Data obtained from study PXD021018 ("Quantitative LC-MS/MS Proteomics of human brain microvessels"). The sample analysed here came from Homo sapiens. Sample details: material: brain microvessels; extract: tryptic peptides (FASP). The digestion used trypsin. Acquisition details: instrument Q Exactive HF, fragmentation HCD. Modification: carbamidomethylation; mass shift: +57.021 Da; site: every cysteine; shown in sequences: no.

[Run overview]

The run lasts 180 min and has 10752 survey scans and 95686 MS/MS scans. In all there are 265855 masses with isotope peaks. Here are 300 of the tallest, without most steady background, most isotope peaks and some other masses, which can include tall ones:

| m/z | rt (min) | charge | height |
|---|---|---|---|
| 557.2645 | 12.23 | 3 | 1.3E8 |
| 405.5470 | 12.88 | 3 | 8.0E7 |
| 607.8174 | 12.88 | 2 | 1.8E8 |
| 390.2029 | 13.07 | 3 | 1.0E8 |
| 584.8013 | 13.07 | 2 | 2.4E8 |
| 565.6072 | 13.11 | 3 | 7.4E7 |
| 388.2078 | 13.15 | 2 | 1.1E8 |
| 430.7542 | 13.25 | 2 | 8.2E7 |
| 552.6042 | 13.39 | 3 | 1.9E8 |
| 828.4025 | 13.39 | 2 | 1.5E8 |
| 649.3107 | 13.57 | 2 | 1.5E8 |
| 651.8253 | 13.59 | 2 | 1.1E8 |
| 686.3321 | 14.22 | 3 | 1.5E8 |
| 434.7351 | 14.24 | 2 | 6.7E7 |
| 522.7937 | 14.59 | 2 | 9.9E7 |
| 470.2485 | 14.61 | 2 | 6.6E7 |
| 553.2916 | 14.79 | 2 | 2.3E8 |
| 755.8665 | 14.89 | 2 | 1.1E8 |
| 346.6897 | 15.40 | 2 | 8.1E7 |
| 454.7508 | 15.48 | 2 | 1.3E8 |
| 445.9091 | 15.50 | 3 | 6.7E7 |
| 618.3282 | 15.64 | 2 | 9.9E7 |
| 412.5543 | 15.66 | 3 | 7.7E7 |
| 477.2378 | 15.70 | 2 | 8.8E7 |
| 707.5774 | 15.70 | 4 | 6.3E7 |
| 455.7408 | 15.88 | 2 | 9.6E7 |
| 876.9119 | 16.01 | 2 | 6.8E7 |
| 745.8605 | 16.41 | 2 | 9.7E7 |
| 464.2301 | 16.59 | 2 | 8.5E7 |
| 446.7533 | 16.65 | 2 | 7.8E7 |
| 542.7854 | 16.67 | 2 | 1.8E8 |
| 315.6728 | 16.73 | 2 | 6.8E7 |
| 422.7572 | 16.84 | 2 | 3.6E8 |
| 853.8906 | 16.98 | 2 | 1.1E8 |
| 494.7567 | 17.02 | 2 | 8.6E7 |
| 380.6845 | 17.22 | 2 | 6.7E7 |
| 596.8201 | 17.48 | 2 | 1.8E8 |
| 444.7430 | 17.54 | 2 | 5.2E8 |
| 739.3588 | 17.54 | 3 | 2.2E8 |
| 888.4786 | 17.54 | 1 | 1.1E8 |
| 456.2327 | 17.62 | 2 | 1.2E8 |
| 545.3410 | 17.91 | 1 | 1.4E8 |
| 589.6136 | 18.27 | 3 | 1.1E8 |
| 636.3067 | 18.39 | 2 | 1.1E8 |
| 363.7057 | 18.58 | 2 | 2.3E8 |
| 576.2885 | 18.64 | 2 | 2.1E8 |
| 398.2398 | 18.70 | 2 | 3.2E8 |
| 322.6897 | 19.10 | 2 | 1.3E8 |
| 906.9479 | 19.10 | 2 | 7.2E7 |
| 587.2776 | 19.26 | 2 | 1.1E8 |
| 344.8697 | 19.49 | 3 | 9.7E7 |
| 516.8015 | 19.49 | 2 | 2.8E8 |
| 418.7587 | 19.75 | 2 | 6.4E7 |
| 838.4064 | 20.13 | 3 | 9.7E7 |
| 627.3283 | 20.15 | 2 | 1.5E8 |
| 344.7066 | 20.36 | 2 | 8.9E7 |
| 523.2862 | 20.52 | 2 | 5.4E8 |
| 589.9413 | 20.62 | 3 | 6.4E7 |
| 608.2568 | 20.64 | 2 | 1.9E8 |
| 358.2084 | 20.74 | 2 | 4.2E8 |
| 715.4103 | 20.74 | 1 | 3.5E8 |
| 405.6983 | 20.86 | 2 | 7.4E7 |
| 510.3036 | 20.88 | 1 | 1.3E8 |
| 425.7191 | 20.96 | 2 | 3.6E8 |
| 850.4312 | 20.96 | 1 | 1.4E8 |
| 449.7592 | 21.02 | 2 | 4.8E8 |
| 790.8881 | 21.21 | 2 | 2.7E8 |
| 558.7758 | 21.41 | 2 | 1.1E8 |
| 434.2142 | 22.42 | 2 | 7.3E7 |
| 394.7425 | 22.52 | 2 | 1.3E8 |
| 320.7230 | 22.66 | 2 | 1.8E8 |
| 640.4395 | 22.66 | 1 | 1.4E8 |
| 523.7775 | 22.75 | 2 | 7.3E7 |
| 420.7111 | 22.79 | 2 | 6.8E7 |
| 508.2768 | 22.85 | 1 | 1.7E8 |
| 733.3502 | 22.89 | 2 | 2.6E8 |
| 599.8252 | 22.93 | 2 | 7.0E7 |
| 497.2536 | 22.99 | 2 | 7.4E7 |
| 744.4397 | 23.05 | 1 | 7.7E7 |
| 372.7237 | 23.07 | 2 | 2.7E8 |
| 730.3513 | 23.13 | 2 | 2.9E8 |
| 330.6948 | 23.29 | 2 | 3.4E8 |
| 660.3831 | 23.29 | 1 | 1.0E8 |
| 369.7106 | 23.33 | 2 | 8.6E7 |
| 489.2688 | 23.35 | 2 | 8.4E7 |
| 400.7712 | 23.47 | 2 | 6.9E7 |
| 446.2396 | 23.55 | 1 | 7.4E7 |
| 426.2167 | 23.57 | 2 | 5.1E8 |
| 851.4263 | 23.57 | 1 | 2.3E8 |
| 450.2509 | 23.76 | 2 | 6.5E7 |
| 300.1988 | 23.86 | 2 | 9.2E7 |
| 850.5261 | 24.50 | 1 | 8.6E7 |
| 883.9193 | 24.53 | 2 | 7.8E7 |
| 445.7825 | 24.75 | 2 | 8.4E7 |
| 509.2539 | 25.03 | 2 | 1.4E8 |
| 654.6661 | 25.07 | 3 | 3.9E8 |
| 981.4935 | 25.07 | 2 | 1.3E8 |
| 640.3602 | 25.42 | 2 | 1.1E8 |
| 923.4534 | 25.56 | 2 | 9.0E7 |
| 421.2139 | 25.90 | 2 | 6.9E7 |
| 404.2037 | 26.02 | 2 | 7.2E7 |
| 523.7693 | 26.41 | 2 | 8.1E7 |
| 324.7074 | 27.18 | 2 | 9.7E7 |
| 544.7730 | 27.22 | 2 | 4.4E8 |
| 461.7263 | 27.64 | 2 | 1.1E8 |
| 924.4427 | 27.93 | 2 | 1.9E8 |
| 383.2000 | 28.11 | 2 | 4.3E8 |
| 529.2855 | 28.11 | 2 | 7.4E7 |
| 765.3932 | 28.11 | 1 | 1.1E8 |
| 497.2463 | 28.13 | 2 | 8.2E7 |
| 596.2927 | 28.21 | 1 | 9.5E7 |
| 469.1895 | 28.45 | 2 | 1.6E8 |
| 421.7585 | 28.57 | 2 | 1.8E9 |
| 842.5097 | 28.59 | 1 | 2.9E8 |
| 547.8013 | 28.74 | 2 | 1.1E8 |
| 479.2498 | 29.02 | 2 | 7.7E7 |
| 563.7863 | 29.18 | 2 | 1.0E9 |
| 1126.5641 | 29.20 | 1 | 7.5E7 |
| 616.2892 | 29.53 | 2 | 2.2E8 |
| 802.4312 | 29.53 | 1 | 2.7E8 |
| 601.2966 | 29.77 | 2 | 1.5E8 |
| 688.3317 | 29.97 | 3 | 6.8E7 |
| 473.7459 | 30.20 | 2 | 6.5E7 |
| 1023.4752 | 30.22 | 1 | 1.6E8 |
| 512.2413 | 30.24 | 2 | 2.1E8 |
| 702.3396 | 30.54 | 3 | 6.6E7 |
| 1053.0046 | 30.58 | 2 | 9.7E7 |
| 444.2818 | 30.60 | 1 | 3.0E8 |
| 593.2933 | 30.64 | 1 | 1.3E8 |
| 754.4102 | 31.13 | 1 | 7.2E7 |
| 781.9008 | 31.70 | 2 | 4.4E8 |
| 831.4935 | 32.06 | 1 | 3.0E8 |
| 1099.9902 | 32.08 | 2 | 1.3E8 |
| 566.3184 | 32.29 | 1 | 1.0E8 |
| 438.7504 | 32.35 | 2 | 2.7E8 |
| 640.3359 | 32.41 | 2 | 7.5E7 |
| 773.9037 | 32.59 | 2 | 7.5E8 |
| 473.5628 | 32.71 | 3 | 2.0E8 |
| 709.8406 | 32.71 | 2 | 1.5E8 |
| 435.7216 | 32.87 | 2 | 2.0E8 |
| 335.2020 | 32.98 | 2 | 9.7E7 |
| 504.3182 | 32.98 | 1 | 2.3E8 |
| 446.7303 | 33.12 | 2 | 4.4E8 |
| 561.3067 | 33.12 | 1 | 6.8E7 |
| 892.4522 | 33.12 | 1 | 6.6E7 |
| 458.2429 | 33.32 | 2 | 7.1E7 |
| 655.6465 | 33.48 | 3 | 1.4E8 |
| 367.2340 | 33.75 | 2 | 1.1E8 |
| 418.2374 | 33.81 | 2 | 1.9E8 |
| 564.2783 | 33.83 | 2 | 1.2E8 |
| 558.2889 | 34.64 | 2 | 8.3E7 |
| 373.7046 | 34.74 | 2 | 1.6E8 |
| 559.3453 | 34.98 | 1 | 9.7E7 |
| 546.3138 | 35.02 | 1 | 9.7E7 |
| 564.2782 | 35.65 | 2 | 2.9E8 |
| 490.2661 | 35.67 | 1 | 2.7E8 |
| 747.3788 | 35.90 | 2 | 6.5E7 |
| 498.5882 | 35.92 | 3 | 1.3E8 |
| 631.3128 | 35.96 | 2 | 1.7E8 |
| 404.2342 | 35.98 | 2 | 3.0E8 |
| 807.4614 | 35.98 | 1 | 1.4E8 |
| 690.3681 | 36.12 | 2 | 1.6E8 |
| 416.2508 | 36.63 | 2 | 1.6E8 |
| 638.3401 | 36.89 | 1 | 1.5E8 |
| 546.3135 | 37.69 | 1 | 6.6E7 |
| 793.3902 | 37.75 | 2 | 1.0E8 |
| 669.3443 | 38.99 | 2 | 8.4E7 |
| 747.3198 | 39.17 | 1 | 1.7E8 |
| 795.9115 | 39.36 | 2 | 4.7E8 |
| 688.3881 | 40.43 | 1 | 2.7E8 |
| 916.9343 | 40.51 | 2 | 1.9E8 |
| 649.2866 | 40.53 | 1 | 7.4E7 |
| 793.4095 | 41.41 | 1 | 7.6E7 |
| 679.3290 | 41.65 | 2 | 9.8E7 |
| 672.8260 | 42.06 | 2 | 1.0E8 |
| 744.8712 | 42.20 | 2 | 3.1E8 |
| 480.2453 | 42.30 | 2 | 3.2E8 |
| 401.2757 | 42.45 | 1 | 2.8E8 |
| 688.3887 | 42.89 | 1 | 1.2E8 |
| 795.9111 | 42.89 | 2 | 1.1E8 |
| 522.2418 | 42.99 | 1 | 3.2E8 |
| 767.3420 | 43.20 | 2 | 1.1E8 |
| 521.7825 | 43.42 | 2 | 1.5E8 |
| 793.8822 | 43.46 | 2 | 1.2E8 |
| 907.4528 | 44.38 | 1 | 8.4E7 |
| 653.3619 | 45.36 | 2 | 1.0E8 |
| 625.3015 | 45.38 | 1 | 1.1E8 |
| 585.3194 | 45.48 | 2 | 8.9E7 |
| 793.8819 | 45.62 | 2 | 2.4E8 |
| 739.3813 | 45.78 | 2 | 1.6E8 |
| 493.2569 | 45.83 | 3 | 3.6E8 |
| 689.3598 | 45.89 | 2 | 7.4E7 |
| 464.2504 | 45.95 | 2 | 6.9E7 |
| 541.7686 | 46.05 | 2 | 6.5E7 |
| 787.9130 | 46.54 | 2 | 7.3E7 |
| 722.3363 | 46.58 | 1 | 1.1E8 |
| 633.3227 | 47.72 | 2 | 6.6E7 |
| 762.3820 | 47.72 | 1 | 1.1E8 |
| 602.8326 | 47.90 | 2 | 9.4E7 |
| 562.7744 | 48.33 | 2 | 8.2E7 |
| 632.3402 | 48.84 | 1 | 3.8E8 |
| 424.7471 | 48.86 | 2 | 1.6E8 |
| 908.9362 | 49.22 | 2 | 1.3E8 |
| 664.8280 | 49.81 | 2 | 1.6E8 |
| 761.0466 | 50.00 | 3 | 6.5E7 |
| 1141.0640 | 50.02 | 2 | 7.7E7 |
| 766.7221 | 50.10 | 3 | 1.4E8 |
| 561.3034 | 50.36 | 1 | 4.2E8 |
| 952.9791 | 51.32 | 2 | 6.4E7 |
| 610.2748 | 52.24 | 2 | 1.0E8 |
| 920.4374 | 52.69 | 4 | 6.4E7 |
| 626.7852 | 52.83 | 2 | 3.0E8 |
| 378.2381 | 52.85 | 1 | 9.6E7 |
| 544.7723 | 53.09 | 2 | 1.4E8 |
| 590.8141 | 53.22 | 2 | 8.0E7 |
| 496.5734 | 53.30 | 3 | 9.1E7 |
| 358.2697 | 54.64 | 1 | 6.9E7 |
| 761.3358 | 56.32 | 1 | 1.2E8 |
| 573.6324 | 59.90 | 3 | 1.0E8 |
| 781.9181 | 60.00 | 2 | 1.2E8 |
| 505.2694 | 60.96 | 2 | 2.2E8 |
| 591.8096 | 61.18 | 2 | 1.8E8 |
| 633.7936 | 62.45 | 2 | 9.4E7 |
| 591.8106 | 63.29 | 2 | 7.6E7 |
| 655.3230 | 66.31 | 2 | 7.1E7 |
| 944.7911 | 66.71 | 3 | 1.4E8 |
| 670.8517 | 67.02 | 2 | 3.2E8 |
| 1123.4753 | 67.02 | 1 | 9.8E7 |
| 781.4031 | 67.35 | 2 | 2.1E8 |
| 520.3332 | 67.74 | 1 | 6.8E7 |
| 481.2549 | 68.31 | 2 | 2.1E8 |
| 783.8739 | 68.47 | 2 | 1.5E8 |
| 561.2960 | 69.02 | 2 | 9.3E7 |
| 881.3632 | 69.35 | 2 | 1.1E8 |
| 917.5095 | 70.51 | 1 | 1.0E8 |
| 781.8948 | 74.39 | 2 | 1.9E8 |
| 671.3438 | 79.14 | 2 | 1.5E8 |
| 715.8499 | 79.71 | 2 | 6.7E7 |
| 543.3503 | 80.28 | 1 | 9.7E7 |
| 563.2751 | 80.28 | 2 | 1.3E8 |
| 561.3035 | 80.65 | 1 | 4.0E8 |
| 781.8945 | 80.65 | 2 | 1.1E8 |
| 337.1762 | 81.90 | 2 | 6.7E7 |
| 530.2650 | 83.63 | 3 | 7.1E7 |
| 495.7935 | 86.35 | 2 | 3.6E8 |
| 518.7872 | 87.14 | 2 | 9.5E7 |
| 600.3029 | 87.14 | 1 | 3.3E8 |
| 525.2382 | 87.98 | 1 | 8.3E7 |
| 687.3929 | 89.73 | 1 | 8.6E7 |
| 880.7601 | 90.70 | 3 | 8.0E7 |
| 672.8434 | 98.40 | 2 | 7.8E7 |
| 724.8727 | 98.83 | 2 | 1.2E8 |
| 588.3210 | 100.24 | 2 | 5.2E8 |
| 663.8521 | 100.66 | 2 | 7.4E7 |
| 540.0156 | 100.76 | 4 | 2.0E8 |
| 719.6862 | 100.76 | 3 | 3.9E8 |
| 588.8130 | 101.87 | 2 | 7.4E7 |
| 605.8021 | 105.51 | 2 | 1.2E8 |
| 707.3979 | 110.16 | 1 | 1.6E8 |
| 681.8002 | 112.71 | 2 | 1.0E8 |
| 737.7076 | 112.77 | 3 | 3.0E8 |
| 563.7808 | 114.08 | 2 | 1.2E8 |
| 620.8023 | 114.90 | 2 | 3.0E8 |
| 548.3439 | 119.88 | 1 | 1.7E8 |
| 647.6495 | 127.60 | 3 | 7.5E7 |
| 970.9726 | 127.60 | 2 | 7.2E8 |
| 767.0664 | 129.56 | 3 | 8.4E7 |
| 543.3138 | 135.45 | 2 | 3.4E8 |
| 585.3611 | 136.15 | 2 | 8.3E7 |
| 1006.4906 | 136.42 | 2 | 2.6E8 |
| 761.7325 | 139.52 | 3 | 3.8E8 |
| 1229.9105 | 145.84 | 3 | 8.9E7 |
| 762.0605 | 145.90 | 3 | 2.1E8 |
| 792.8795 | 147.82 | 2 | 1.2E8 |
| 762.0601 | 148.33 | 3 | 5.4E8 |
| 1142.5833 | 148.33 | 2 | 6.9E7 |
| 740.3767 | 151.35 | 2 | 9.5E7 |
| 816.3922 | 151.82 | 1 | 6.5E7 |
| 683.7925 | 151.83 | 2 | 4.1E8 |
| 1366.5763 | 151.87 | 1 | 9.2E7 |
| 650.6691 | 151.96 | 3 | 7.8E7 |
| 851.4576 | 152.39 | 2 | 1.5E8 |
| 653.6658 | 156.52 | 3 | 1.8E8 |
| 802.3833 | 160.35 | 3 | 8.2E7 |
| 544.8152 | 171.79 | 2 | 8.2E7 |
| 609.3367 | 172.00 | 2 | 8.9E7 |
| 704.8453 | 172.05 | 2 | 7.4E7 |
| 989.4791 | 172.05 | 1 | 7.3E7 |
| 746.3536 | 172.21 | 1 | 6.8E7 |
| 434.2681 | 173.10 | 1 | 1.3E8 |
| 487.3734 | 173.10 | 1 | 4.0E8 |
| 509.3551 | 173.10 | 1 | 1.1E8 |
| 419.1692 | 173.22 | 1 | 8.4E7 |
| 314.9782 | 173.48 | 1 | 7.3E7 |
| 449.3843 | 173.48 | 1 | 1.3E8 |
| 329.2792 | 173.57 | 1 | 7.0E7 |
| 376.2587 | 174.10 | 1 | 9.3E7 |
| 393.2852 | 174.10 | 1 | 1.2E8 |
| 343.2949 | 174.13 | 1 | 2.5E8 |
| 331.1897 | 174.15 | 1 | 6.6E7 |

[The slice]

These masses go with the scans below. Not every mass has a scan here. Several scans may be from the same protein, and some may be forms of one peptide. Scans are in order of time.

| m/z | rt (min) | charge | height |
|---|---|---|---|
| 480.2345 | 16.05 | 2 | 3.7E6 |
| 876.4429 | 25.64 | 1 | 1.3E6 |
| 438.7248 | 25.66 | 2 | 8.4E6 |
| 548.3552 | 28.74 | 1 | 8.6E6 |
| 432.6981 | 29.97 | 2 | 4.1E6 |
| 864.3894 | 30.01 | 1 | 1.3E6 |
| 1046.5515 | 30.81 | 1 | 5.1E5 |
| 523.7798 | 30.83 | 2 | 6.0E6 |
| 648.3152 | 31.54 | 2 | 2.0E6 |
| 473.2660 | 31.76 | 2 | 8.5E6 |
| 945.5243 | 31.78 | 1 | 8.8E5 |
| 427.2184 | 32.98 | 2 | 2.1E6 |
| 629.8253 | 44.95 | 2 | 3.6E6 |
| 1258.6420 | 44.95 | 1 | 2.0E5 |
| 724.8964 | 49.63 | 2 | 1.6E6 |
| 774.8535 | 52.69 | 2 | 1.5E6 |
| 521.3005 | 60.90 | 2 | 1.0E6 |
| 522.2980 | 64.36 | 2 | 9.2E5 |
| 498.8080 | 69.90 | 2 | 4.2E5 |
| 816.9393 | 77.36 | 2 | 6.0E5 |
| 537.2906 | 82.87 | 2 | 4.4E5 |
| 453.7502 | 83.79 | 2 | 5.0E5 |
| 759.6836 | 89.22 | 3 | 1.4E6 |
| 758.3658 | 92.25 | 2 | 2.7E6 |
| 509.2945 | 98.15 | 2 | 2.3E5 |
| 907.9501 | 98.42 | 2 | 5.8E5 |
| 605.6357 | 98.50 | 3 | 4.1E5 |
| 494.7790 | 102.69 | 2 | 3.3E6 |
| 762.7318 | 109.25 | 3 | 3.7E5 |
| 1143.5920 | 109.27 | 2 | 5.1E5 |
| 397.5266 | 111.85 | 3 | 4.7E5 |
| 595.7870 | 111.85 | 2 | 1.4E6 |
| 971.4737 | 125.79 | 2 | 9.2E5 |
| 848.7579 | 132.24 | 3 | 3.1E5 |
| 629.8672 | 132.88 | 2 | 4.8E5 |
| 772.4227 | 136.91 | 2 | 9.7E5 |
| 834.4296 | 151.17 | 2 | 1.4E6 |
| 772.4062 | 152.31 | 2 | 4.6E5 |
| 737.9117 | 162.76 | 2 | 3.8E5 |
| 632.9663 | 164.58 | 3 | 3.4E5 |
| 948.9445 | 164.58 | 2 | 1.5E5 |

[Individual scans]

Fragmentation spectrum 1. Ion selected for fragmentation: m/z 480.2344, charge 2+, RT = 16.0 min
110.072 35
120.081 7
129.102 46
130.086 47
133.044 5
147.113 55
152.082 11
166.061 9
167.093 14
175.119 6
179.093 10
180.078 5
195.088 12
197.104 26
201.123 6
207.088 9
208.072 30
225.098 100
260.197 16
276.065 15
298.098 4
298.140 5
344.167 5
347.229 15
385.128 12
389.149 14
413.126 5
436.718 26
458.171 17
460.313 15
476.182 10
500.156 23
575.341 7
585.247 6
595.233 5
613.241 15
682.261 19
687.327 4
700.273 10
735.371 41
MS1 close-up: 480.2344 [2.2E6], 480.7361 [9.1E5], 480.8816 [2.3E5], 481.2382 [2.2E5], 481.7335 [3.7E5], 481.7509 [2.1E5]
Fragment matches:
immonium H 110.072
y1-H2O 129.102
y1-NH3 130.086
immonium C(cam) 133.044
y1 147.113
a2 197.104
LS internal 201.123
b2-H2O 207.088
b2 225.098
y2 260.197
CD internal 276.065
HC internal 298.098
y3 347.229
b3 385.128
CDL internal 389.149
HCD internal 413.126
y7++ 436.718
y4 460.313
CDLS internal 476.182
b4 500.156
y5 575.341
a5 585.247
b5-H2O 595.233
b5 613.241
b6-H2O 682.261
b6 700.273
y6 735.371
Interpretation: SHCDLSLK, almost certain, 99%

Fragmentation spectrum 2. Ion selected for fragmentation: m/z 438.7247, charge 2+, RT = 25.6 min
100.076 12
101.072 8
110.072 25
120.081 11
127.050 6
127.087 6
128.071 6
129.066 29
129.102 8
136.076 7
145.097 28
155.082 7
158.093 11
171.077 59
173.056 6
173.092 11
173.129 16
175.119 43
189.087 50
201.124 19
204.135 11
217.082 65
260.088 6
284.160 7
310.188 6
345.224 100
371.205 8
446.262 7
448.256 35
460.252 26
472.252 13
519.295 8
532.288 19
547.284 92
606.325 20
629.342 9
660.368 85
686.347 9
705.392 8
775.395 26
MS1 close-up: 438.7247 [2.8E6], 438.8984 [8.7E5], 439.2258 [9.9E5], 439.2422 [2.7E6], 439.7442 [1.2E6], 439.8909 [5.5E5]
Fragment matches:
y1-NH3 158.093
DG internal 173.056
LS-CO internal 173.129
y1 175.119
a2 189.087
LS internal 201.124
b2 217.082
SDG internal 260.088
y3 345.224
y4 460.252
y5 547.284
y6 660.368
y7 775.395
Interpretation: TDLSDGLR, almost certain, 99%

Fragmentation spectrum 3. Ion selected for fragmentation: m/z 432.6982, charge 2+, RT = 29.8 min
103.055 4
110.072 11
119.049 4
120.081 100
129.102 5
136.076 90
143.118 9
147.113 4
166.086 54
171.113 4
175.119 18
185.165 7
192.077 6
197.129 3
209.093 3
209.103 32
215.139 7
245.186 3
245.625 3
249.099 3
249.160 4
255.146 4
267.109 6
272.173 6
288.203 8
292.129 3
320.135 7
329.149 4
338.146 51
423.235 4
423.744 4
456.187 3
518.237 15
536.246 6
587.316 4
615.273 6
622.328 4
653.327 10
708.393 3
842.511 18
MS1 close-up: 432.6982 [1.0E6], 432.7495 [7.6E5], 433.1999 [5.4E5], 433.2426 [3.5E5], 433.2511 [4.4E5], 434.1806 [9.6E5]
Fragment matches:
immonium H 110.072
immonium F 120.081
immonium Y 136.076
y1 166.086
b2 209.103
HE-H2O internal 249.099
HE internal 267.109
b3-H2O 320.135
y2 329.149
b3 338.146
b5-H2O 518.237
b5 536.246
Interpretation: AHEPTYF, highly likely, 90%

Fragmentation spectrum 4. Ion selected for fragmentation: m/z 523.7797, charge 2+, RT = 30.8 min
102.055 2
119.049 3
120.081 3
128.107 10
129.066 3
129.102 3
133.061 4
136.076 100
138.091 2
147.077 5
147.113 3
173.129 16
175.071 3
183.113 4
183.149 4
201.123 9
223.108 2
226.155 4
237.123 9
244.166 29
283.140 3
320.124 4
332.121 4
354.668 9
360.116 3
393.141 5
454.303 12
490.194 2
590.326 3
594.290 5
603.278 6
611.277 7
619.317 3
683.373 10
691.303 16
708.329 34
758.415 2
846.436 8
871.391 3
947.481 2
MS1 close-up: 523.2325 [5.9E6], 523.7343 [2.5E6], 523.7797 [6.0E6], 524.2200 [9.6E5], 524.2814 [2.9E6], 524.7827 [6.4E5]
Fragment matches:
y1-H2O 129.102
immonium Y 136.076
y1 147.113
a2 173.129
b2-H2O 183.113
b2 201.123
y2-H2O 226.155
y2 244.166
YGGD internal 393.141
y4 454.303
y7 683.373
y8 846.436
y9 947.481
Interpretation: VTYGGDPIPK, almost certain, 99%

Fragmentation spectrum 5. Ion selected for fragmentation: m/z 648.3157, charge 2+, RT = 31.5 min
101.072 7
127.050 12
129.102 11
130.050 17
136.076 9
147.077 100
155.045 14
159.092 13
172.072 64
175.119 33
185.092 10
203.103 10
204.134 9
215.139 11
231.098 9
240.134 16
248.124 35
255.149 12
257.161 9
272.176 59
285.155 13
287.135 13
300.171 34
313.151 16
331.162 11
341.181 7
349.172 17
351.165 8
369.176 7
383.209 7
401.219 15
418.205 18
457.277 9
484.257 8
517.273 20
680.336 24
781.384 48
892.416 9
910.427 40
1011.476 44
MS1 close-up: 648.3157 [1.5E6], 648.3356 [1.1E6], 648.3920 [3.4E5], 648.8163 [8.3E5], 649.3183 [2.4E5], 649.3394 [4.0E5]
Fragment matches:
immonium Q 101.072
immonium Y 136.076
b2-NH3 155.045
b2 172.072
y1 175.119
TE-CO internal 203.103
LT internal 215.139
TE internal 231.098
a3 257.161
b3 285.155
b4-NH3 369.176
y3 418.205
y4 517.273
y5 680.336
y6 781.384
y7-H2O 892.416
y7 910.427
y8 1011.476
Interpretation: GNLTETYVQDR, almost certain, 99%

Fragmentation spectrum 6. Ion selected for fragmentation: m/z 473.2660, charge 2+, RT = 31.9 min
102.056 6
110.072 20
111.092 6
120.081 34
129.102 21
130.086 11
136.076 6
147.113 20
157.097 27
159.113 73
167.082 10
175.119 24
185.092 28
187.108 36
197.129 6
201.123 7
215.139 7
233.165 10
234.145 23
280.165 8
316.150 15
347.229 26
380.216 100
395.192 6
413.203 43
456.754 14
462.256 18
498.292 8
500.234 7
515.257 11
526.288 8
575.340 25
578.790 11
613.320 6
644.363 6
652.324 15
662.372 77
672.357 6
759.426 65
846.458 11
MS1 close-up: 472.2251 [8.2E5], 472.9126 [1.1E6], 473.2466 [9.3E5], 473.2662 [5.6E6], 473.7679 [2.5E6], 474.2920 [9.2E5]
Fragment matches:
y1-H2O 129.102
y1-NH3 130.086
y1 147.113
SP-CO internal 157.097
a2 159.113
SP-H2O internal 167.082
SP internal 185.092
b2 187.108
SL internal 201.123
y2 234.145
SLD internal 316.150
y3 347.229
y7++ 380.216
PSLD internal 413.203
y4 462.256
PSLDL internal 526.288
y5 575.340
PSLDLS internal 613.320
y6-H2O 644.363
y6 662.372
y7 759.426
y8 846.458
Interpretation: VSPSLDLSK, almost certain, 99%

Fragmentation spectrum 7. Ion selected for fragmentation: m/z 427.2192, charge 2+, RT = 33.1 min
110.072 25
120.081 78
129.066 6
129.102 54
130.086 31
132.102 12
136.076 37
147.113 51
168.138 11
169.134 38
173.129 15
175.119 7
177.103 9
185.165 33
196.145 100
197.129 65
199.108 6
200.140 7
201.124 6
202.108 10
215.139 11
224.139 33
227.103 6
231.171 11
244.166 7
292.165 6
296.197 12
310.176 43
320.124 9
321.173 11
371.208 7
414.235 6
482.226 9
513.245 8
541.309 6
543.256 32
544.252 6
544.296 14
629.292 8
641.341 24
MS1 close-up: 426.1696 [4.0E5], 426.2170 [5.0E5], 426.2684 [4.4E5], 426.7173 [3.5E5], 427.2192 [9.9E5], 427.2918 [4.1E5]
Fragment matches: -
Interpretation: none found

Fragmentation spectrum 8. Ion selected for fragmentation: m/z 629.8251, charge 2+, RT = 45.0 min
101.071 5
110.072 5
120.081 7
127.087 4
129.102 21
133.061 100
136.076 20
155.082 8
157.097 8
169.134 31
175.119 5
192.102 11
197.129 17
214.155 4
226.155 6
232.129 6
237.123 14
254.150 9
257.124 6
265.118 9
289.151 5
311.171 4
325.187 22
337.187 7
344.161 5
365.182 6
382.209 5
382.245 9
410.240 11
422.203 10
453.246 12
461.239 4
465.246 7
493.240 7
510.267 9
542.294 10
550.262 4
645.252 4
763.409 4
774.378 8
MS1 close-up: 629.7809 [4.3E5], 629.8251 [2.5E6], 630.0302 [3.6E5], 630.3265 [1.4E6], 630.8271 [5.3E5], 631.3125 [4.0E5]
Fragment matches:
immonium Q 101.071
GP-CO internal 127.087
VG-CO internal 129.102
y1 133.061
immonium Y 136.076
GP internal 155.082
VG internal 157.097
PV-CO internal 169.134
PV internal 197.129
y2 232.129
a2 237.123
GPV internal 254.150
QQ internal 257.124
b2 265.118
y3 289.151
GPVG internal 311.171
PVQ internal 325.187
b3-H2O 344.161
QGPV internal 382.209
PVQQ internal 453.246
b4 461.239
PVQQG internal 510.267
y6 542.294
b7 774.378
Interpretation: YTPVQQGPVGVN, almost certain, 99%

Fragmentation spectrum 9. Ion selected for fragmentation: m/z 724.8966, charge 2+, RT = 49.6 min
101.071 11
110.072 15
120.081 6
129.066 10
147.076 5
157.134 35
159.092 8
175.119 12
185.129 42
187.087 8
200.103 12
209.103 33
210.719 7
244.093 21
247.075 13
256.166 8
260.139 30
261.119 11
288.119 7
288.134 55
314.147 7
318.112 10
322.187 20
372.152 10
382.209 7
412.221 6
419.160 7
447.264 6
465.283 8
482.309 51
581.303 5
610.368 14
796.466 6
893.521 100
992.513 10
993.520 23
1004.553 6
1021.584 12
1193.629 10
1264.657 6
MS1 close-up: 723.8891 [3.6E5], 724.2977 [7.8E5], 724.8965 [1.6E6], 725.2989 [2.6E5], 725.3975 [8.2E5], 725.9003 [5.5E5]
Fragment matches:
immonium Q 101.071
AG internal 129.066
a2 157.134
y1 175.119
b2 185.129
DQ internal 244.093
b3 256.166
AGDQ internal 372.152
QPSV internal 412.221
y8++ 447.264
y4-NH3 465.283
y4 482.309
y5 610.368
y7 796.466
y8 893.521
y9-NH3 1004.553
y9 1021.584
y11 1193.629
y12 1264.657
Interpretation: ALAGDQPSVQPPLR, almost certain, 99%

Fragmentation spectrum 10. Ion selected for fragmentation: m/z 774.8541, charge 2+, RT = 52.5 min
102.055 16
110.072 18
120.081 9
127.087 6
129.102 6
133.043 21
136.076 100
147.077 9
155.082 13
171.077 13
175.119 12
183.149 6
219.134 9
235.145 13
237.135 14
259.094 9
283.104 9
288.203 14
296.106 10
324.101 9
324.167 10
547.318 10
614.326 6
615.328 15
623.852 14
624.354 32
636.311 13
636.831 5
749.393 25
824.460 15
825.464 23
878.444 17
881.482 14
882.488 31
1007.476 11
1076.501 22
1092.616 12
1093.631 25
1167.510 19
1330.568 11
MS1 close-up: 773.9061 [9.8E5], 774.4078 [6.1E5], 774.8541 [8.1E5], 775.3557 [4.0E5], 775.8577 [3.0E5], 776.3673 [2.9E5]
Fragment matches:
y1-H2O 102.055
immonium H 110.072
immonium C(cam) 133.043
immonium Y 136.076
y2 219.134
b2 237.135
EE internal 259.094
CY-CO internal 296.106
CY internal 324.101
b3 324.167
b7 636.311
b8 749.393
b9 878.444
b10 1007.476
b11 1167.510
b12 1330.568
Interpretation: VHSPSGALEECYVT, almost certain, 99%

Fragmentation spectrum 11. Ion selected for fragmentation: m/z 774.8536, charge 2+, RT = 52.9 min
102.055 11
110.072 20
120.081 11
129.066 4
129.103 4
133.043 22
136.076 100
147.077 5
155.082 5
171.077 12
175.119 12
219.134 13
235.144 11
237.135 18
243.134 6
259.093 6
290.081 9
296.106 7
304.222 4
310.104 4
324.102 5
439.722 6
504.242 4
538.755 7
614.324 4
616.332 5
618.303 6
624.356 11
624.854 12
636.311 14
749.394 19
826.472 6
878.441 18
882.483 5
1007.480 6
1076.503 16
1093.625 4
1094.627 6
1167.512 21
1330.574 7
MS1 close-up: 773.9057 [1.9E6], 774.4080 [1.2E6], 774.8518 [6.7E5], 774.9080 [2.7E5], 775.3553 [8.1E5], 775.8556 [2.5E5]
Same precursor as scan 10 and at about the same time. Shared peaks include that scan's b2, b7, b8, b9, b10, b11, b12 and y2.
Fragment matches:
y1-H2O 102.055
immonium H 110.072
GA internal 129.066
immonium C(cam) 133.043
immonium Y 136.076
y2 219.134
b2 237.135
LE internal 243.134
EE internal 259.093
EC internal 290.081
CY-CO internal 296.106
CY internal 324.102
b9++ 439.722
b10++ 504.242
b7-H2O 618.303
b7 636.311
b8 749.394
b9 878.441
b10 1007.480
b11 1167.512
b12 1330.574
Interpretation: VHSPSGALEECYVT, almost certain, 99%

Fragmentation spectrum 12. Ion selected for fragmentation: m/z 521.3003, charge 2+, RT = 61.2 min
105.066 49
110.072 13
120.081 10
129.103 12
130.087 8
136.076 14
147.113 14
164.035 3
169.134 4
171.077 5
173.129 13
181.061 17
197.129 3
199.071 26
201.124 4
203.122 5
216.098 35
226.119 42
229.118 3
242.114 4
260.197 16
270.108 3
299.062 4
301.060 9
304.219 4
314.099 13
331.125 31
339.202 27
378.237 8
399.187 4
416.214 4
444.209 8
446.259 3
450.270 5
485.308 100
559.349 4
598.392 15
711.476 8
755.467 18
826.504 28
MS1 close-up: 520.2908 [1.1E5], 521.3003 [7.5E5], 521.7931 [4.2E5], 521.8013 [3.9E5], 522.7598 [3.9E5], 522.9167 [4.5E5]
Fragment matches:
y1-H2O 129.103
y1-NH3 130.087
y1 147.113
b2-NH3 199.071
DI-CO internal 201.124
b2 216.098
PQ internal 226.119
DI internal 229.118
y2 260.197
b3-NH3 314.099
b3 331.125
IPQ internal 339.202
a4 416.214
b4 444.209
y4 485.308
y5 598.392
y6 711.476
y7 826.504
Interpretation: SQDIIPQLK, almost certain, 99%

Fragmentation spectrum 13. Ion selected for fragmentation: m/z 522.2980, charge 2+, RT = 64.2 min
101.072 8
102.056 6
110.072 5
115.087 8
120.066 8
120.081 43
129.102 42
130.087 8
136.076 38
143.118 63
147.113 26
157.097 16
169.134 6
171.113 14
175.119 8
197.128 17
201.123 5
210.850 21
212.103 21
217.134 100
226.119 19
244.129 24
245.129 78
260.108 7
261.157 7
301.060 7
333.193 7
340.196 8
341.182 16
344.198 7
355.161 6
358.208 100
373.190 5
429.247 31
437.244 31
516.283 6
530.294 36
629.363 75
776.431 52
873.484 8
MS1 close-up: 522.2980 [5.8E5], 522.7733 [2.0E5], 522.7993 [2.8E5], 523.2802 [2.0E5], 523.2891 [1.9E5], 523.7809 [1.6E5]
Fragment matches:
immonium F 120.081
y1-H2O 129.102
y1-NH3 130.087
a2 143.118
y1 147.113
b2 171.113
VT internal 201.123
PN internal 212.103
PF-CO internal 217.134
y2-NH3 244.129
PF internal 245.129
y2 261.157
y3-H2O 340.196
y3-NH3 341.182
PFV internal 344.198
y3 358.208
y4 429.247
y8++ 437.244
PFVTA internal 516.283
y5 530.294
y6 629.363
y7 776.431
y8 873.484
Interpretation: GLPFVTAPNK, almost certain, 99%

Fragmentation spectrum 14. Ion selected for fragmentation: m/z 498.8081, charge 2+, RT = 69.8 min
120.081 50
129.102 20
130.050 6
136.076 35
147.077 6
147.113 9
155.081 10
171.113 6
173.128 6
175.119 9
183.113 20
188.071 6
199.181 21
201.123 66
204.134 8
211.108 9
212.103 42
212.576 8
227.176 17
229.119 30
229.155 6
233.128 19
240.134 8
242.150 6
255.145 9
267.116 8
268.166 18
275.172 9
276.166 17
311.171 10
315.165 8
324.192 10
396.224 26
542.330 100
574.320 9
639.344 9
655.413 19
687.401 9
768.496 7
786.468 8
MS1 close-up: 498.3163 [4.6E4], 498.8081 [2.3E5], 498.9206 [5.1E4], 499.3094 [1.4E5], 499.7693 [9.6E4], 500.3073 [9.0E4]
Fragment matches:
y1-H2O 129.102
y1 147.113
a2 201.123
b2-H2O 211.108
b2 229.119
LPG internal 268.166
y2 275.172
b3-H2O 324.192
PGLQ internal 396.224
y5 542.330
y6 655.413
y7 768.496
Interpretation: EVLLPGLQK, almost certain, 99%

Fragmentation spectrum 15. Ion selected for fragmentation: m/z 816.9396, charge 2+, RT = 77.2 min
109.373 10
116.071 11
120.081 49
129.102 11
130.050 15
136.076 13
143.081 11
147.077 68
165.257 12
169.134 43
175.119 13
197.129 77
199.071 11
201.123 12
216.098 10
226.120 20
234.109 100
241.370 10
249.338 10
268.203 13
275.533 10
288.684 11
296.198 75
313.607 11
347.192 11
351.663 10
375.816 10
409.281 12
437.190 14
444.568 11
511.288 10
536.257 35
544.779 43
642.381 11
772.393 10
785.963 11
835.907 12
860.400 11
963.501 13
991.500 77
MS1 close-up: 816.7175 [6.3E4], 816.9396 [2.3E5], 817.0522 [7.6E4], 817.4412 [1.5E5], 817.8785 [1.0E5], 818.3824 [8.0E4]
Fragment matches:
y1-NH3 130.050
y1 147.077
PV-CO internal 169.134
PV internal 197.129
IS internal 201.123
y2-H2O 216.098
y2 234.109
PVV internal 296.198
y3 347.192
IPVV internal 409.281
b4 437.190
b5 536.257
b11++ 544.779
y6 642.381
b9-H2O 860.400
a10 963.501
b10 991.500
Interpretation: NGQHVASSPIPVVISQ, highly likely, 90%

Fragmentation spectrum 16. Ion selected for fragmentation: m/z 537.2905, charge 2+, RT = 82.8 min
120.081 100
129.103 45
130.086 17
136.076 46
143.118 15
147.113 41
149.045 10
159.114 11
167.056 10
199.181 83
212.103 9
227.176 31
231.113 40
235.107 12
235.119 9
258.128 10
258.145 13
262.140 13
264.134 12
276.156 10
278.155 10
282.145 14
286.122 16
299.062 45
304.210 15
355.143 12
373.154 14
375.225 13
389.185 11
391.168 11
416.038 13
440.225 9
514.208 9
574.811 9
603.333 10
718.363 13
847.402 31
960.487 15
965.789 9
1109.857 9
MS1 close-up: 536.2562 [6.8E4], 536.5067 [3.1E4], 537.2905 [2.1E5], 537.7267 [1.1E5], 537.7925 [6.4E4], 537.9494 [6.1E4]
Fragment matches:
y1-H2O 129.103
y1-NH3 130.086
y1 147.113
a2 199.181
b2 227.176
y2 262.140
y3 375.225
y5 603.333
y6 718.363
y7 847.402
y8 960.487
Interpretation: ILEDLDLDK, almost certain, 99%

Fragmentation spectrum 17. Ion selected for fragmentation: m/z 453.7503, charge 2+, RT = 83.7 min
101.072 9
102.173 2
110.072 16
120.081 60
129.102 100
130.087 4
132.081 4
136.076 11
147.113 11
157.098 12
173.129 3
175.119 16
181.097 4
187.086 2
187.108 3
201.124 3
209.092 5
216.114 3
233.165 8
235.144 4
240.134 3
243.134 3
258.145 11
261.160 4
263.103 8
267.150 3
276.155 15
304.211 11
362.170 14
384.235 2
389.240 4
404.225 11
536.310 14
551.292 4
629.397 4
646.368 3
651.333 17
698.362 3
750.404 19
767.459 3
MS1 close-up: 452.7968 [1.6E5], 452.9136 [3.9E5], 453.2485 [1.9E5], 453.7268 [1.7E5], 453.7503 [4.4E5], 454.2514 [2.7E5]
Fragment matches:
immonium F 120.081
a2 129.102
y1-NH3 130.087
y1 147.113
b2 157.098
FL-CO internal 233.165
LE internal 243.134
y2-H2O 258.145
FL internal 261.160
DF internal 263.103
y2 276.155
VDF internal 362.170
y3 389.240
y4 536.310
y5 651.333
y6 750.404
Interpretation: GVVDFLEK, almost certain, 99%

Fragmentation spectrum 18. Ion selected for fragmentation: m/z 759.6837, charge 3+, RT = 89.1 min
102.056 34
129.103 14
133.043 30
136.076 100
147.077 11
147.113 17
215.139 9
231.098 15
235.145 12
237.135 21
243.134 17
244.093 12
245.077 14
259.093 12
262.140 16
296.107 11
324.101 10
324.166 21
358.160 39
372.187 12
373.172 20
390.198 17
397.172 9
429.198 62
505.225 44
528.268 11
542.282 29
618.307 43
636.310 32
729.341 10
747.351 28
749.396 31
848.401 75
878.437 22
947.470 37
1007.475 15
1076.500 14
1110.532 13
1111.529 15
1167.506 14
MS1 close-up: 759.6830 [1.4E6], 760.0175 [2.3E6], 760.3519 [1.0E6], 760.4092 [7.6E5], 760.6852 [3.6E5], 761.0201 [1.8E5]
Relative to scan 10, the neutral mass is about 728.34 Da heavier. Recurring here: scan 10's b2, b3, b7, b8, b9, b10 and b11. Moved by the same mass: scan 10's y2 to 947.470 (y8 here).
Fragment matches:
immonium E 102.056
y1-H2O 129.103
immonium C(cam) 133.043
immonium Y 136.076
y1 147.113
LE-CO internal 215.139
TE internal 231.098
b2 237.135
LE internal 243.134
DQ internal 244.093
EE internal 259.093
y2 262.140
CY-CO internal 296.107
CY internal 324.101
b3 324.166
EID internal 358.160
y3-H2O 372.187
y3-NH3 373.172
y3 390.198
y4 505.225
y5 618.307
b7 636.310
y6-H2O 729.341
y6 747.351
b8 749.396
y7 848.401
b9 878.437
y8 947.470
b10 1007.475
y9 1110.532
y9 isotope 1111.529
b11 1167.506
Interpretation: VHSPSGALEECYVTEIDQDK, almost certain, 99%

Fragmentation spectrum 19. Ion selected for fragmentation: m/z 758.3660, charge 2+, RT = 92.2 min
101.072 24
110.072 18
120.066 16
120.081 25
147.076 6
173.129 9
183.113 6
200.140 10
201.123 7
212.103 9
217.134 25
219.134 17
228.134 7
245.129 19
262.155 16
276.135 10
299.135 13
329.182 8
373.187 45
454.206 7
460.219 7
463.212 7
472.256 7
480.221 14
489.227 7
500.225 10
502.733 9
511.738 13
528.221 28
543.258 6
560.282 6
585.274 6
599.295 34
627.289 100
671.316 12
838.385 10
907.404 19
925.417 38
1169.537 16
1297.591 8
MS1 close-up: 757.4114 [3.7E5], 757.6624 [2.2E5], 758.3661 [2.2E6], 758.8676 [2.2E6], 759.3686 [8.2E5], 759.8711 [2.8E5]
Fragment matches:
immonium Q 101.072
immonium H 110.072
y1 120.066
immonium F 120.081
QV-CO internal 200.140
y2-H2O 201.123
PN internal 212.103
PF-CO internal 217.134
y2 219.134
QV internal 228.134
PF internal 245.129
FQ internal 276.135
PNS internal 299.135
y3-H2O 329.182
PFQ internal 373.187
b9-H2O++ 454.206
SPFQ internal 460.219
b9++ 463.212
PFQV internal 472.256
a5 500.225
b10-H2O++ 502.733
b10++ 511.738
b5 528.221
PNSPF internal 543.258
b11++ 585.274
a6 599.295
b6 627.289
PNSPFQ internal 671.316
b8 838.385
b9-H2O 907.404
b9 925.417
b11 1169.537
b12 1297.591
Interpretation: FGGEHVPNSPFQVT, almost certain, 99%

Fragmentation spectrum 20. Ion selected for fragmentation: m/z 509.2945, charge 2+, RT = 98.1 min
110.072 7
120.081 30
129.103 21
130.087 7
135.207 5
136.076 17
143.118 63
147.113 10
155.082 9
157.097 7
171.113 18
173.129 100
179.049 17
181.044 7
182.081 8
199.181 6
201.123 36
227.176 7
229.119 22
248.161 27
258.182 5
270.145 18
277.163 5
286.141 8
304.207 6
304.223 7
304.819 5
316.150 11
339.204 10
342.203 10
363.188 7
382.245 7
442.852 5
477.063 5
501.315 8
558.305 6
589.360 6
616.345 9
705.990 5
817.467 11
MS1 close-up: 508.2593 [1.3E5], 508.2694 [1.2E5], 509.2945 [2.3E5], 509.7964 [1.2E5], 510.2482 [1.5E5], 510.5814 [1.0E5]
Fragment matches:
y1-H2O 129.103
y1-NH3 130.087
y1 147.113
a2 173.129
b2 201.123
y2 248.161
b3 316.150
LDL internal 342.203
y3 363.188
y5 589.360
y7 817.467
Interpretation: SLDLLLDTK, almost certain, 98%

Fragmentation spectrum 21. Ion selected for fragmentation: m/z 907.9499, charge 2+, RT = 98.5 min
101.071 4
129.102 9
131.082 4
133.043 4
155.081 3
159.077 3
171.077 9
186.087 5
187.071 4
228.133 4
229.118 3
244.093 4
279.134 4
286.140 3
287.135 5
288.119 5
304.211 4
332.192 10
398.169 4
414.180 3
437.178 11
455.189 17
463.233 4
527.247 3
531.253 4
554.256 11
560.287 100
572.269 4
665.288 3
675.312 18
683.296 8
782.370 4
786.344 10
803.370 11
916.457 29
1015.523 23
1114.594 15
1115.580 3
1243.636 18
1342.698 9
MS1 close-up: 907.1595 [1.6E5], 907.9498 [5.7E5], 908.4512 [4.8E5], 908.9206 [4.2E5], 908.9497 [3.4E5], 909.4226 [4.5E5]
Fragment matches:
a2 101.071
y1-H2O 129.102
GT-CO internal 131.082
GT internal 159.077
b3 186.087
GE internal 187.071
EV internal 229.118
QD internal 244.093
GEV internal 286.140
b4 287.135
TGE internal 288.119
y3 332.192
PMGQ internal 414.180
b6-H2O 455.189
y4 463.233
b7-H2O 554.256
y5 560.287
b7 572.269
y6 675.312
b8-H2O 683.296
b9-H2O 782.370
y7-NH3 786.344
y7 803.370
y8 916.457
y9 1015.523
y10 1114.594
y11 1243.636
y12 1342.698
Interpretation: GAGTGEVEVVIQDPMGQK, almost certain, 99%

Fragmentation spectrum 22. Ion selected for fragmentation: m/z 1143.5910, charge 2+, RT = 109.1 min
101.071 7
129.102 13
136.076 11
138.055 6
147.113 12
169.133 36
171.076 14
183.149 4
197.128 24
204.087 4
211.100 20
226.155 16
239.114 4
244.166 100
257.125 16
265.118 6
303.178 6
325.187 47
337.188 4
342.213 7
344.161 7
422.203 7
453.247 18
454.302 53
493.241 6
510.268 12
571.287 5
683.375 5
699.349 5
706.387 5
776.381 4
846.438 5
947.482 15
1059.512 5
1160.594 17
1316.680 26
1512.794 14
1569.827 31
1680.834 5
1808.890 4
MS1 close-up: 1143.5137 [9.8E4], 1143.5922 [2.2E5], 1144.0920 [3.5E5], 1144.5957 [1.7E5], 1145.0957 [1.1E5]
Compared with scan 8, the neutral mass is about 1027.53 Da heavier. Shared peaks include scan 8's b2. Moved by the same mass: scan 8's y1 to 1160.594 (y11 here), y3 to 1316.680 (y13 here), y6 to 1569.827 (y16 here).
Fragment matches:
immonium Q 101.071
y1-H2O 129.102
immonium Y 136.076
y1 147.113
PV-CO internal 169.133
PV internal 197.128
y2-H2O 226.155
y2 244.166
QQ internal 257.125
b2 265.118
PVQ internal 325.187
b3-H2O 344.161
PVQQ internal 453.247
y4 454.302
PVQQG internal 510.268
b5-H2O 571.287
y7 683.375
b6-H2O 699.349
y8 846.438
y9 947.482
y11 1160.594
y13 1316.680
y15 1512.794
y16 1569.827
Interpretation: YTPVQQGPVGVNVTYGGDPIPK, almost certain, 99%

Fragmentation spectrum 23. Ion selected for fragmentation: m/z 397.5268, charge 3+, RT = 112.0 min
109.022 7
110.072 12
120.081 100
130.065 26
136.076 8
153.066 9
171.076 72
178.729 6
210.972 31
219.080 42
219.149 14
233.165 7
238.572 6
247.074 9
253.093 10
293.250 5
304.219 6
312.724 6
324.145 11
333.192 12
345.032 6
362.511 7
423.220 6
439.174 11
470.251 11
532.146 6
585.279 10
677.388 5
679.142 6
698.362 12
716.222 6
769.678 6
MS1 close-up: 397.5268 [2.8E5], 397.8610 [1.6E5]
Fragment matches:
immonium H 110.072
immonium F 120.081
a2 219.080
b2 247.074
DH internal 253.093
HW internal 324.145
y2 333.192
y6++ 423.220
DHW internal 439.174
y3 470.251
y4 585.279
y5 698.362
Interpretation: DMVFLDHWK, almost certain, 99%

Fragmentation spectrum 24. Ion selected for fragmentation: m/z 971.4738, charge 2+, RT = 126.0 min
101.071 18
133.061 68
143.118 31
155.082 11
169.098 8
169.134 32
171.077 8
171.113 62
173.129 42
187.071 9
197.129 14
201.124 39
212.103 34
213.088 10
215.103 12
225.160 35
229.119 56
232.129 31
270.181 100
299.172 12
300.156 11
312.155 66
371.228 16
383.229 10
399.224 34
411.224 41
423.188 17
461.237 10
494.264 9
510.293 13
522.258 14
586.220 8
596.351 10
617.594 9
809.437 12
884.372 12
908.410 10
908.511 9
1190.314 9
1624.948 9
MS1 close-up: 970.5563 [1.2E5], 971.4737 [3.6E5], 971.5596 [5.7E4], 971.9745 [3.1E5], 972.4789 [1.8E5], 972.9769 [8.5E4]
Fragment matches:
immonium Q 101.071
y1 133.061
a2 143.118
b2 171.113
y2-NH3 215.103
y2 232.129
b3 270.181
PVD internal 312.155
a4 371.228
b4 399.224
PVDV internal 411.224
y4 461.237
PVDVV internal 510.293
b8 809.437
b9 908.511
Interpretation: GLVEPVDVVDNADGTQTVN, highly likely, 90%

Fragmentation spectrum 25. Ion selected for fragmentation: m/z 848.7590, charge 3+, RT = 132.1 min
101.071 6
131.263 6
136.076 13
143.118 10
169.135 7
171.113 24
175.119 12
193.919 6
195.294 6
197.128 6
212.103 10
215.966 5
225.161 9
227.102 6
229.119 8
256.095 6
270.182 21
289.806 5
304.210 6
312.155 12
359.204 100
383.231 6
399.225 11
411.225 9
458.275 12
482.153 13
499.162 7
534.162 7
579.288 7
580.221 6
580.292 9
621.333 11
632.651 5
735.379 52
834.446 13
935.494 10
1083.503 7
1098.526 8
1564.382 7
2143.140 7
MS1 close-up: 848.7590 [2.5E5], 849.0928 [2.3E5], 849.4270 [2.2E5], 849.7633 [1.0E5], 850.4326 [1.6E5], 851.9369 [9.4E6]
Against scan 24, this peptide measures about 602.32 Da heavier. Recurring here: that scan's b2, b3 and b4. Moved by the same mass: scan 24's y1 to 735.379 (y6 here), y2 to 834.446 (y7 here).
Fragment matches:
immonium Q 101.071
immonium Y 136.076
a2 143.118
PV-CO internal 169.135
b2 171.113
y1 175.119
PV internal 197.128
EP internal 227.102
VE internal 229.119
b3 270.182
PVD internal 312.155
y3 359.204
b4 399.225
PVDV internal 411.225
y4 458.275
y5 621.333
y6 735.379
y7 834.446
y8 935.494
Interpretation: GLVEPVDVVDNADGTQTVNYVPSR, highly likely, 90%

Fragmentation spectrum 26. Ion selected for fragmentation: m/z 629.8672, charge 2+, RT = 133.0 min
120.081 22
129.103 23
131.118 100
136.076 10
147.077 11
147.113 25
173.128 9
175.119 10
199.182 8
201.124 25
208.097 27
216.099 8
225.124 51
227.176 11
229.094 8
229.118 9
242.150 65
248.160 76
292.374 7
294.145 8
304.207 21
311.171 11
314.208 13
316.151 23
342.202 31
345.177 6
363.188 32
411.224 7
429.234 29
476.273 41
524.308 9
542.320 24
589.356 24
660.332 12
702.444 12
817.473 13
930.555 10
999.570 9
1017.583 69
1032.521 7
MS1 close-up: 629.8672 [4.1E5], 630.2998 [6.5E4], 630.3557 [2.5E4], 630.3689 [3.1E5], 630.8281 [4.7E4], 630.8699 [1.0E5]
Relative to scan 20, the neutral mass is about 241.15 Da heavier. The peaks in common include scan 20's y1, y2, y3, y5 and y7.
Fragment matches:
y1-H2O 129.103
y1 147.113
SL-CO internal 173.128
LL-CO internal 199.182
SL internal 201.124
QS internal 216.099
b2-NH3 225.124
LL internal 227.176
LD internal 229.118
b2 242.150
y2 248.160
b3-H2O 311.171
SLD internal 316.151
LDL internal 342.202
y3-H2O 345.177
y3 363.188
SLDL internal 429.234
y4 476.273
y5 589.356
y6 702.444
y7 817.473
y8 930.555
y9-H2O 999.570
y9 1017.583
Interpretation: LQSLDLLLDTK, almost certain, 99%

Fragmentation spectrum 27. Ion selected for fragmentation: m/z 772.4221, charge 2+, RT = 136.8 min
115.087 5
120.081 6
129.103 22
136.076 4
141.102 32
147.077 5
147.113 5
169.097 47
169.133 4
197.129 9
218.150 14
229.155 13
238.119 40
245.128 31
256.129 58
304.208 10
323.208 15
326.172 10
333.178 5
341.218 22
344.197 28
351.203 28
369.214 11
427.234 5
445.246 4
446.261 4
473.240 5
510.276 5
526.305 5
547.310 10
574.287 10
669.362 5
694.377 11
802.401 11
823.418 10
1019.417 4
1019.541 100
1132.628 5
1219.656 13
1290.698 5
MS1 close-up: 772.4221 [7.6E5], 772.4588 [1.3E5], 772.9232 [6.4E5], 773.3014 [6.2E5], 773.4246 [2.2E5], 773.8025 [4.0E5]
Fragment matches:
immonium F 120.081
a2 129.103
y1 147.113
y2 218.150
PAS-H2O internal 238.119
PAS internal 256.129
PVE internal 326.172
y3 333.178
PASL internal 369.214
y4 446.261
PVEF internal 473.240
y9++ 510.276
y5 547.310
PVEFT internal 574.287
y6 694.377
y7 823.418
y9 1019.541
y10 1132.628
y11 1219.656
y12 1290.698
Interpretation: GVPASLPVEFTIDAK, almost certain, 99%

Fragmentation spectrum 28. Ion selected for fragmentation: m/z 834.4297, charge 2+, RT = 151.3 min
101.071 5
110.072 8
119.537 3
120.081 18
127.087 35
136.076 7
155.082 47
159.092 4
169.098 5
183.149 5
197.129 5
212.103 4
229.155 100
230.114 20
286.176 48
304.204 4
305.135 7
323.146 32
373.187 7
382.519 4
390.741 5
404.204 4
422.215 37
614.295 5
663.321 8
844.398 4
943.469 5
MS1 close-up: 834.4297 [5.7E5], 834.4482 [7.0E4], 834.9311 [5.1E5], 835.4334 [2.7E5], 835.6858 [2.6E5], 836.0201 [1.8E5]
Fragment matches:
immonium Q 101.071
immonium H 110.072
immonium F 120.081
PG-CO internal 127.087
PG internal 155.082
VP internal 197.129
y2 229.155
y3 286.176
b3-H2O 305.135
b3 323.146
PFQ internal 373.187
b4-H2O 404.204
b4 422.215
PGSPFQ internal 614.295
b7 663.321
Interpretation: GQHVPGSPFQFTVGPL, highly likely, 90%

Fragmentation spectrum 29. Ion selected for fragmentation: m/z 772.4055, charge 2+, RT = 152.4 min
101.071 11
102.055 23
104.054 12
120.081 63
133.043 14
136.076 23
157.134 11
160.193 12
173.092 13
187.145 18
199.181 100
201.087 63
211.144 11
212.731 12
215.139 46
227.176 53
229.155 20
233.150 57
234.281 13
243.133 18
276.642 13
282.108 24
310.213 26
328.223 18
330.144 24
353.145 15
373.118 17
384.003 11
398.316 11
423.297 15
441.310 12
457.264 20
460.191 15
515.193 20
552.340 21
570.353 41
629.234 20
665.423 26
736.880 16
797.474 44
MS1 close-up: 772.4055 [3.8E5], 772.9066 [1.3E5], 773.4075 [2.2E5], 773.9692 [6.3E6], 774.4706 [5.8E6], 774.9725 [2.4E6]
Fragment matches:
y1-H2O 102.055
immonium C(cam) 133.043
a2 199.181
y2-H2O 215.139
b2 227.176
y2 233.150
IE internal 243.133
b3-H2O 310.213
b3 328.223
PDC internal 373.118
b4-H2O 423.297
b4 441.310
ITIE internal 457.264
PDCAA internal 515.193
b5-H2O 552.340
b5 570.353
b6-H2O 665.423
b7 797.474
Interpretation: LITIEINPDCAAIT, highly likely, 90%

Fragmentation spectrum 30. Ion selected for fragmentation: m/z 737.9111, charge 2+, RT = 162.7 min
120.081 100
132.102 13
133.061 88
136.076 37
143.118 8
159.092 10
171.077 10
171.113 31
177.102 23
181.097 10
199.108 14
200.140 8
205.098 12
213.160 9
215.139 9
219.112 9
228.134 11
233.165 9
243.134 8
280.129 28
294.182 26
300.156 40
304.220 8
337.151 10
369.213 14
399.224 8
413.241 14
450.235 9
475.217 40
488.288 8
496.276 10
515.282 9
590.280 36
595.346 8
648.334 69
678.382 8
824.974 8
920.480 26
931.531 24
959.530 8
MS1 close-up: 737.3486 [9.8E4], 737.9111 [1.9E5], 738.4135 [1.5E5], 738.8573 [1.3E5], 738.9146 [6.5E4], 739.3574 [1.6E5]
Fragment matches:
immonium F 120.081
y1 133.061
a2 143.118
b2 171.113
GF-CO internal 177.102
PT-H2O internal 181.097
PT internal 199.108
GF internal 205.098
IV internal 213.160
TI internal 215.139
EI internal 243.134
y2 280.129
b3 300.156
y3 337.151
PTIG internal 369.213
GEIV internal 399.224
b4 413.241
y4 450.235
b6-H2O 595.346
y6 648.334
Interpretation: LGEIVTTIPTIGFN, almost certain, 99%

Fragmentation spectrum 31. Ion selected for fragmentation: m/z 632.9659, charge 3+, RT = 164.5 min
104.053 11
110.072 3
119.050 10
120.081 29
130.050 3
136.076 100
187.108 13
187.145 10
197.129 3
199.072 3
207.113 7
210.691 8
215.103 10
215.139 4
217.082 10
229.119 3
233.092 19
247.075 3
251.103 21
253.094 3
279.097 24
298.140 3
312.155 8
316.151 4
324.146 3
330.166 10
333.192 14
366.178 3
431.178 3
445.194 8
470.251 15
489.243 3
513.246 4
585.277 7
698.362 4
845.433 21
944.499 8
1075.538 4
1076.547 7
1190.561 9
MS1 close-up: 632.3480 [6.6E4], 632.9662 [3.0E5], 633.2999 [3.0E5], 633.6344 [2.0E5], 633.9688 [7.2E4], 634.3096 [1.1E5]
Compared with scan 23, the neutral mass is about 706.32 Da heavier. Recurring here: that scan's y2, y3, y4 and y5.
Fragment matches:
immonium M 104.053
immonium H 110.072
immonium F 120.081
immonium Y 136.076
DV-CO internal 187.108
TL-CO internal 187.145
TL-H2O internal 197.129
DT-H2O internal 199.072
DV internal 215.103
TL internal 215.139
DT internal 217.082
LD internal 229.119
DM internal 247.075
a2 251.103
DH internal 253.094
b2 279.097
VDT-H2O internal 298.140
DTL-H2O internal 312.155
VDT internal 316.151
HW internal 324.146
DTL internal 330.166
y2 333.192
LDH internal 366.178
DVDT internal 431.178
DTLD internal 445.194
y3 470.251
FLDH internal 513.246
y4 585.277
y5 698.362
y6 845.433
y7 944.499
y8 1075.538
y9 1190.561
Interpretation: YDVDTLDMVFLDHWK, almost certain, 99%

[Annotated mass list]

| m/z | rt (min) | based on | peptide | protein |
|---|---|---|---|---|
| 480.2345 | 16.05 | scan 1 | SHCDLSLK | FLNA |
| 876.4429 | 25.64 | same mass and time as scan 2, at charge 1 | TDLSDGLR | FLNA (or a close relative) |
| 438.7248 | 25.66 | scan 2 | TDLSDGLR | FLNA (or a close relative) |
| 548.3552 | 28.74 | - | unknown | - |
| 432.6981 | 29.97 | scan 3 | AHEPTYF | FLNA |
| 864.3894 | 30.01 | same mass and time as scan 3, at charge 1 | AHEPTYF | FLNA |
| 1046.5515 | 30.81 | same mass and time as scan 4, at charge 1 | VTYGGDPIPK | FLNA (or a close relative) |
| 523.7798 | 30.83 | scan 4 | VTYGGDPIPK | FLNA (or a close relative) |
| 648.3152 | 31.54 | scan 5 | GNLTETYVQDR | FLNA |
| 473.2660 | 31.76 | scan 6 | VSPSLDLSK | FLNA |
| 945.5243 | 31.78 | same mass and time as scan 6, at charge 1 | VSPSLDLSK | FLNA |
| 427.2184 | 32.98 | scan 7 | unknown | - |
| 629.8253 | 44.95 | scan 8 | YTPVQQGPVGVN | FLNA |
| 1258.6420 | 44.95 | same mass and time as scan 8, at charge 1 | YTPVQQGPVGVN | FLNA |
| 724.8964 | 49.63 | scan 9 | ALAGDQPSVQPPLR | FLNA |
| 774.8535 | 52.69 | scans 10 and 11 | VHSPSGALEECYVT | FLNA |
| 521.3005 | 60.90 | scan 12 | SQDIIPQLK | COMT |
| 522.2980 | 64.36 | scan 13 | GLPFVTAPNK | FH |
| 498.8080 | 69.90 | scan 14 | EVLLPGLQK | FH |
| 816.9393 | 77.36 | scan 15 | NGQHVASSPIPVVISQ | FLNA |
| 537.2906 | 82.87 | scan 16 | ILEDLDLDK | FMNL3 |
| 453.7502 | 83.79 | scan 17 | GVVDFLEK | TMEM245 |
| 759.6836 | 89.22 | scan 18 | VHSPSGALEECYVTEIDQDK | FLNA |
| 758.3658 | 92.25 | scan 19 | FGGEHVPNSPFQVT | FLNA |
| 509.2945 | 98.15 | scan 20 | SLDLLLDTK | FMNL3 (or a close relative) |
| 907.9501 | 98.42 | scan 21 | GAGTGEVEVVIQDPMGQK | FLNA |
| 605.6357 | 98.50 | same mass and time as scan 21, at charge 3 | GAGTGEVEVVIQDPMGQK | FLNA |
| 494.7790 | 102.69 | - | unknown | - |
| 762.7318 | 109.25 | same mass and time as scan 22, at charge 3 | YTPVQQGPVGVNVTYGGDPIPK | FLNA |
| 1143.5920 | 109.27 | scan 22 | YTPVQQGPVGVNVTYGGDPIPK | FLNA |
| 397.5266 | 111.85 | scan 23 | DMVFLDHWK | COMT |
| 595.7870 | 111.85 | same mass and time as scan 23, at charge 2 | DMVFLDHWK | COMT |
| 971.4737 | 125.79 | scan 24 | GLVEPVDVVDNADGTQTVN | FLNA |
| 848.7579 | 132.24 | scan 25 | GLVEPVDVVDNADGTQTVNYVPSR | FLNA |
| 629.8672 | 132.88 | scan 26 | LQSLDLLLDTK | FMNL3 (or a close relative) |
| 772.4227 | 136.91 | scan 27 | GVPASLPVEFTIDAK | FLNA |
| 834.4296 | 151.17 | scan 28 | GQHVPGSPFQFTVGPL | FLNA (or a close relative) |
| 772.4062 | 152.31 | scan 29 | LITIEINPDCAAIT | COMT |
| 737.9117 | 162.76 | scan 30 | LGEIVTTIPTIGFN | ARF1 (or a close relative) |
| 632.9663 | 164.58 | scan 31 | YDVDTLDMVFLDHWK | COMT |
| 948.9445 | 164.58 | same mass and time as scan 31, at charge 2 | YDVDTLDMVFLDHWK | COMT |

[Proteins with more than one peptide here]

- Scans 1, 2, 3, 4, 5, 6, 8, 9, 10, 11, 15, 18, 19, 21, 22, 24, 25, 27 and 28: 18 peptides of Filamin-A (FLNA, P21333). These scans cover residues 69-76, 410-427, 786-792, 937-958, 965-973, 1302-1312, 1492-1515, 1559-1573, 1726-1753, 2026-2041, 2158-2165, 2218-2233 and 2368-2387 of its 2647 residues. 3 of the peptides could also come from a close relative.
- Scans 12, 23, 29 and 31: 4 peptides of Catechol O-methyltransferase (COMT, P21964). These scans cover residues 136-149, 169-177 and 180-194 of its 271 residues.
- Scans 13 and 14: 2 peptides of Fumarate hydratase, mitochondrial (FH, P07954). These scans cover residues 205-213 and 302-311 of its 510 residues.
- Scans 16, 20 and 26: 3 peptides of Formin-like protein 3 (FMNL3, Q8IVF7). These scans cover residues 597-605 and 790-800 of its 1028 residues. 2 of the peptides could also come from a close relative.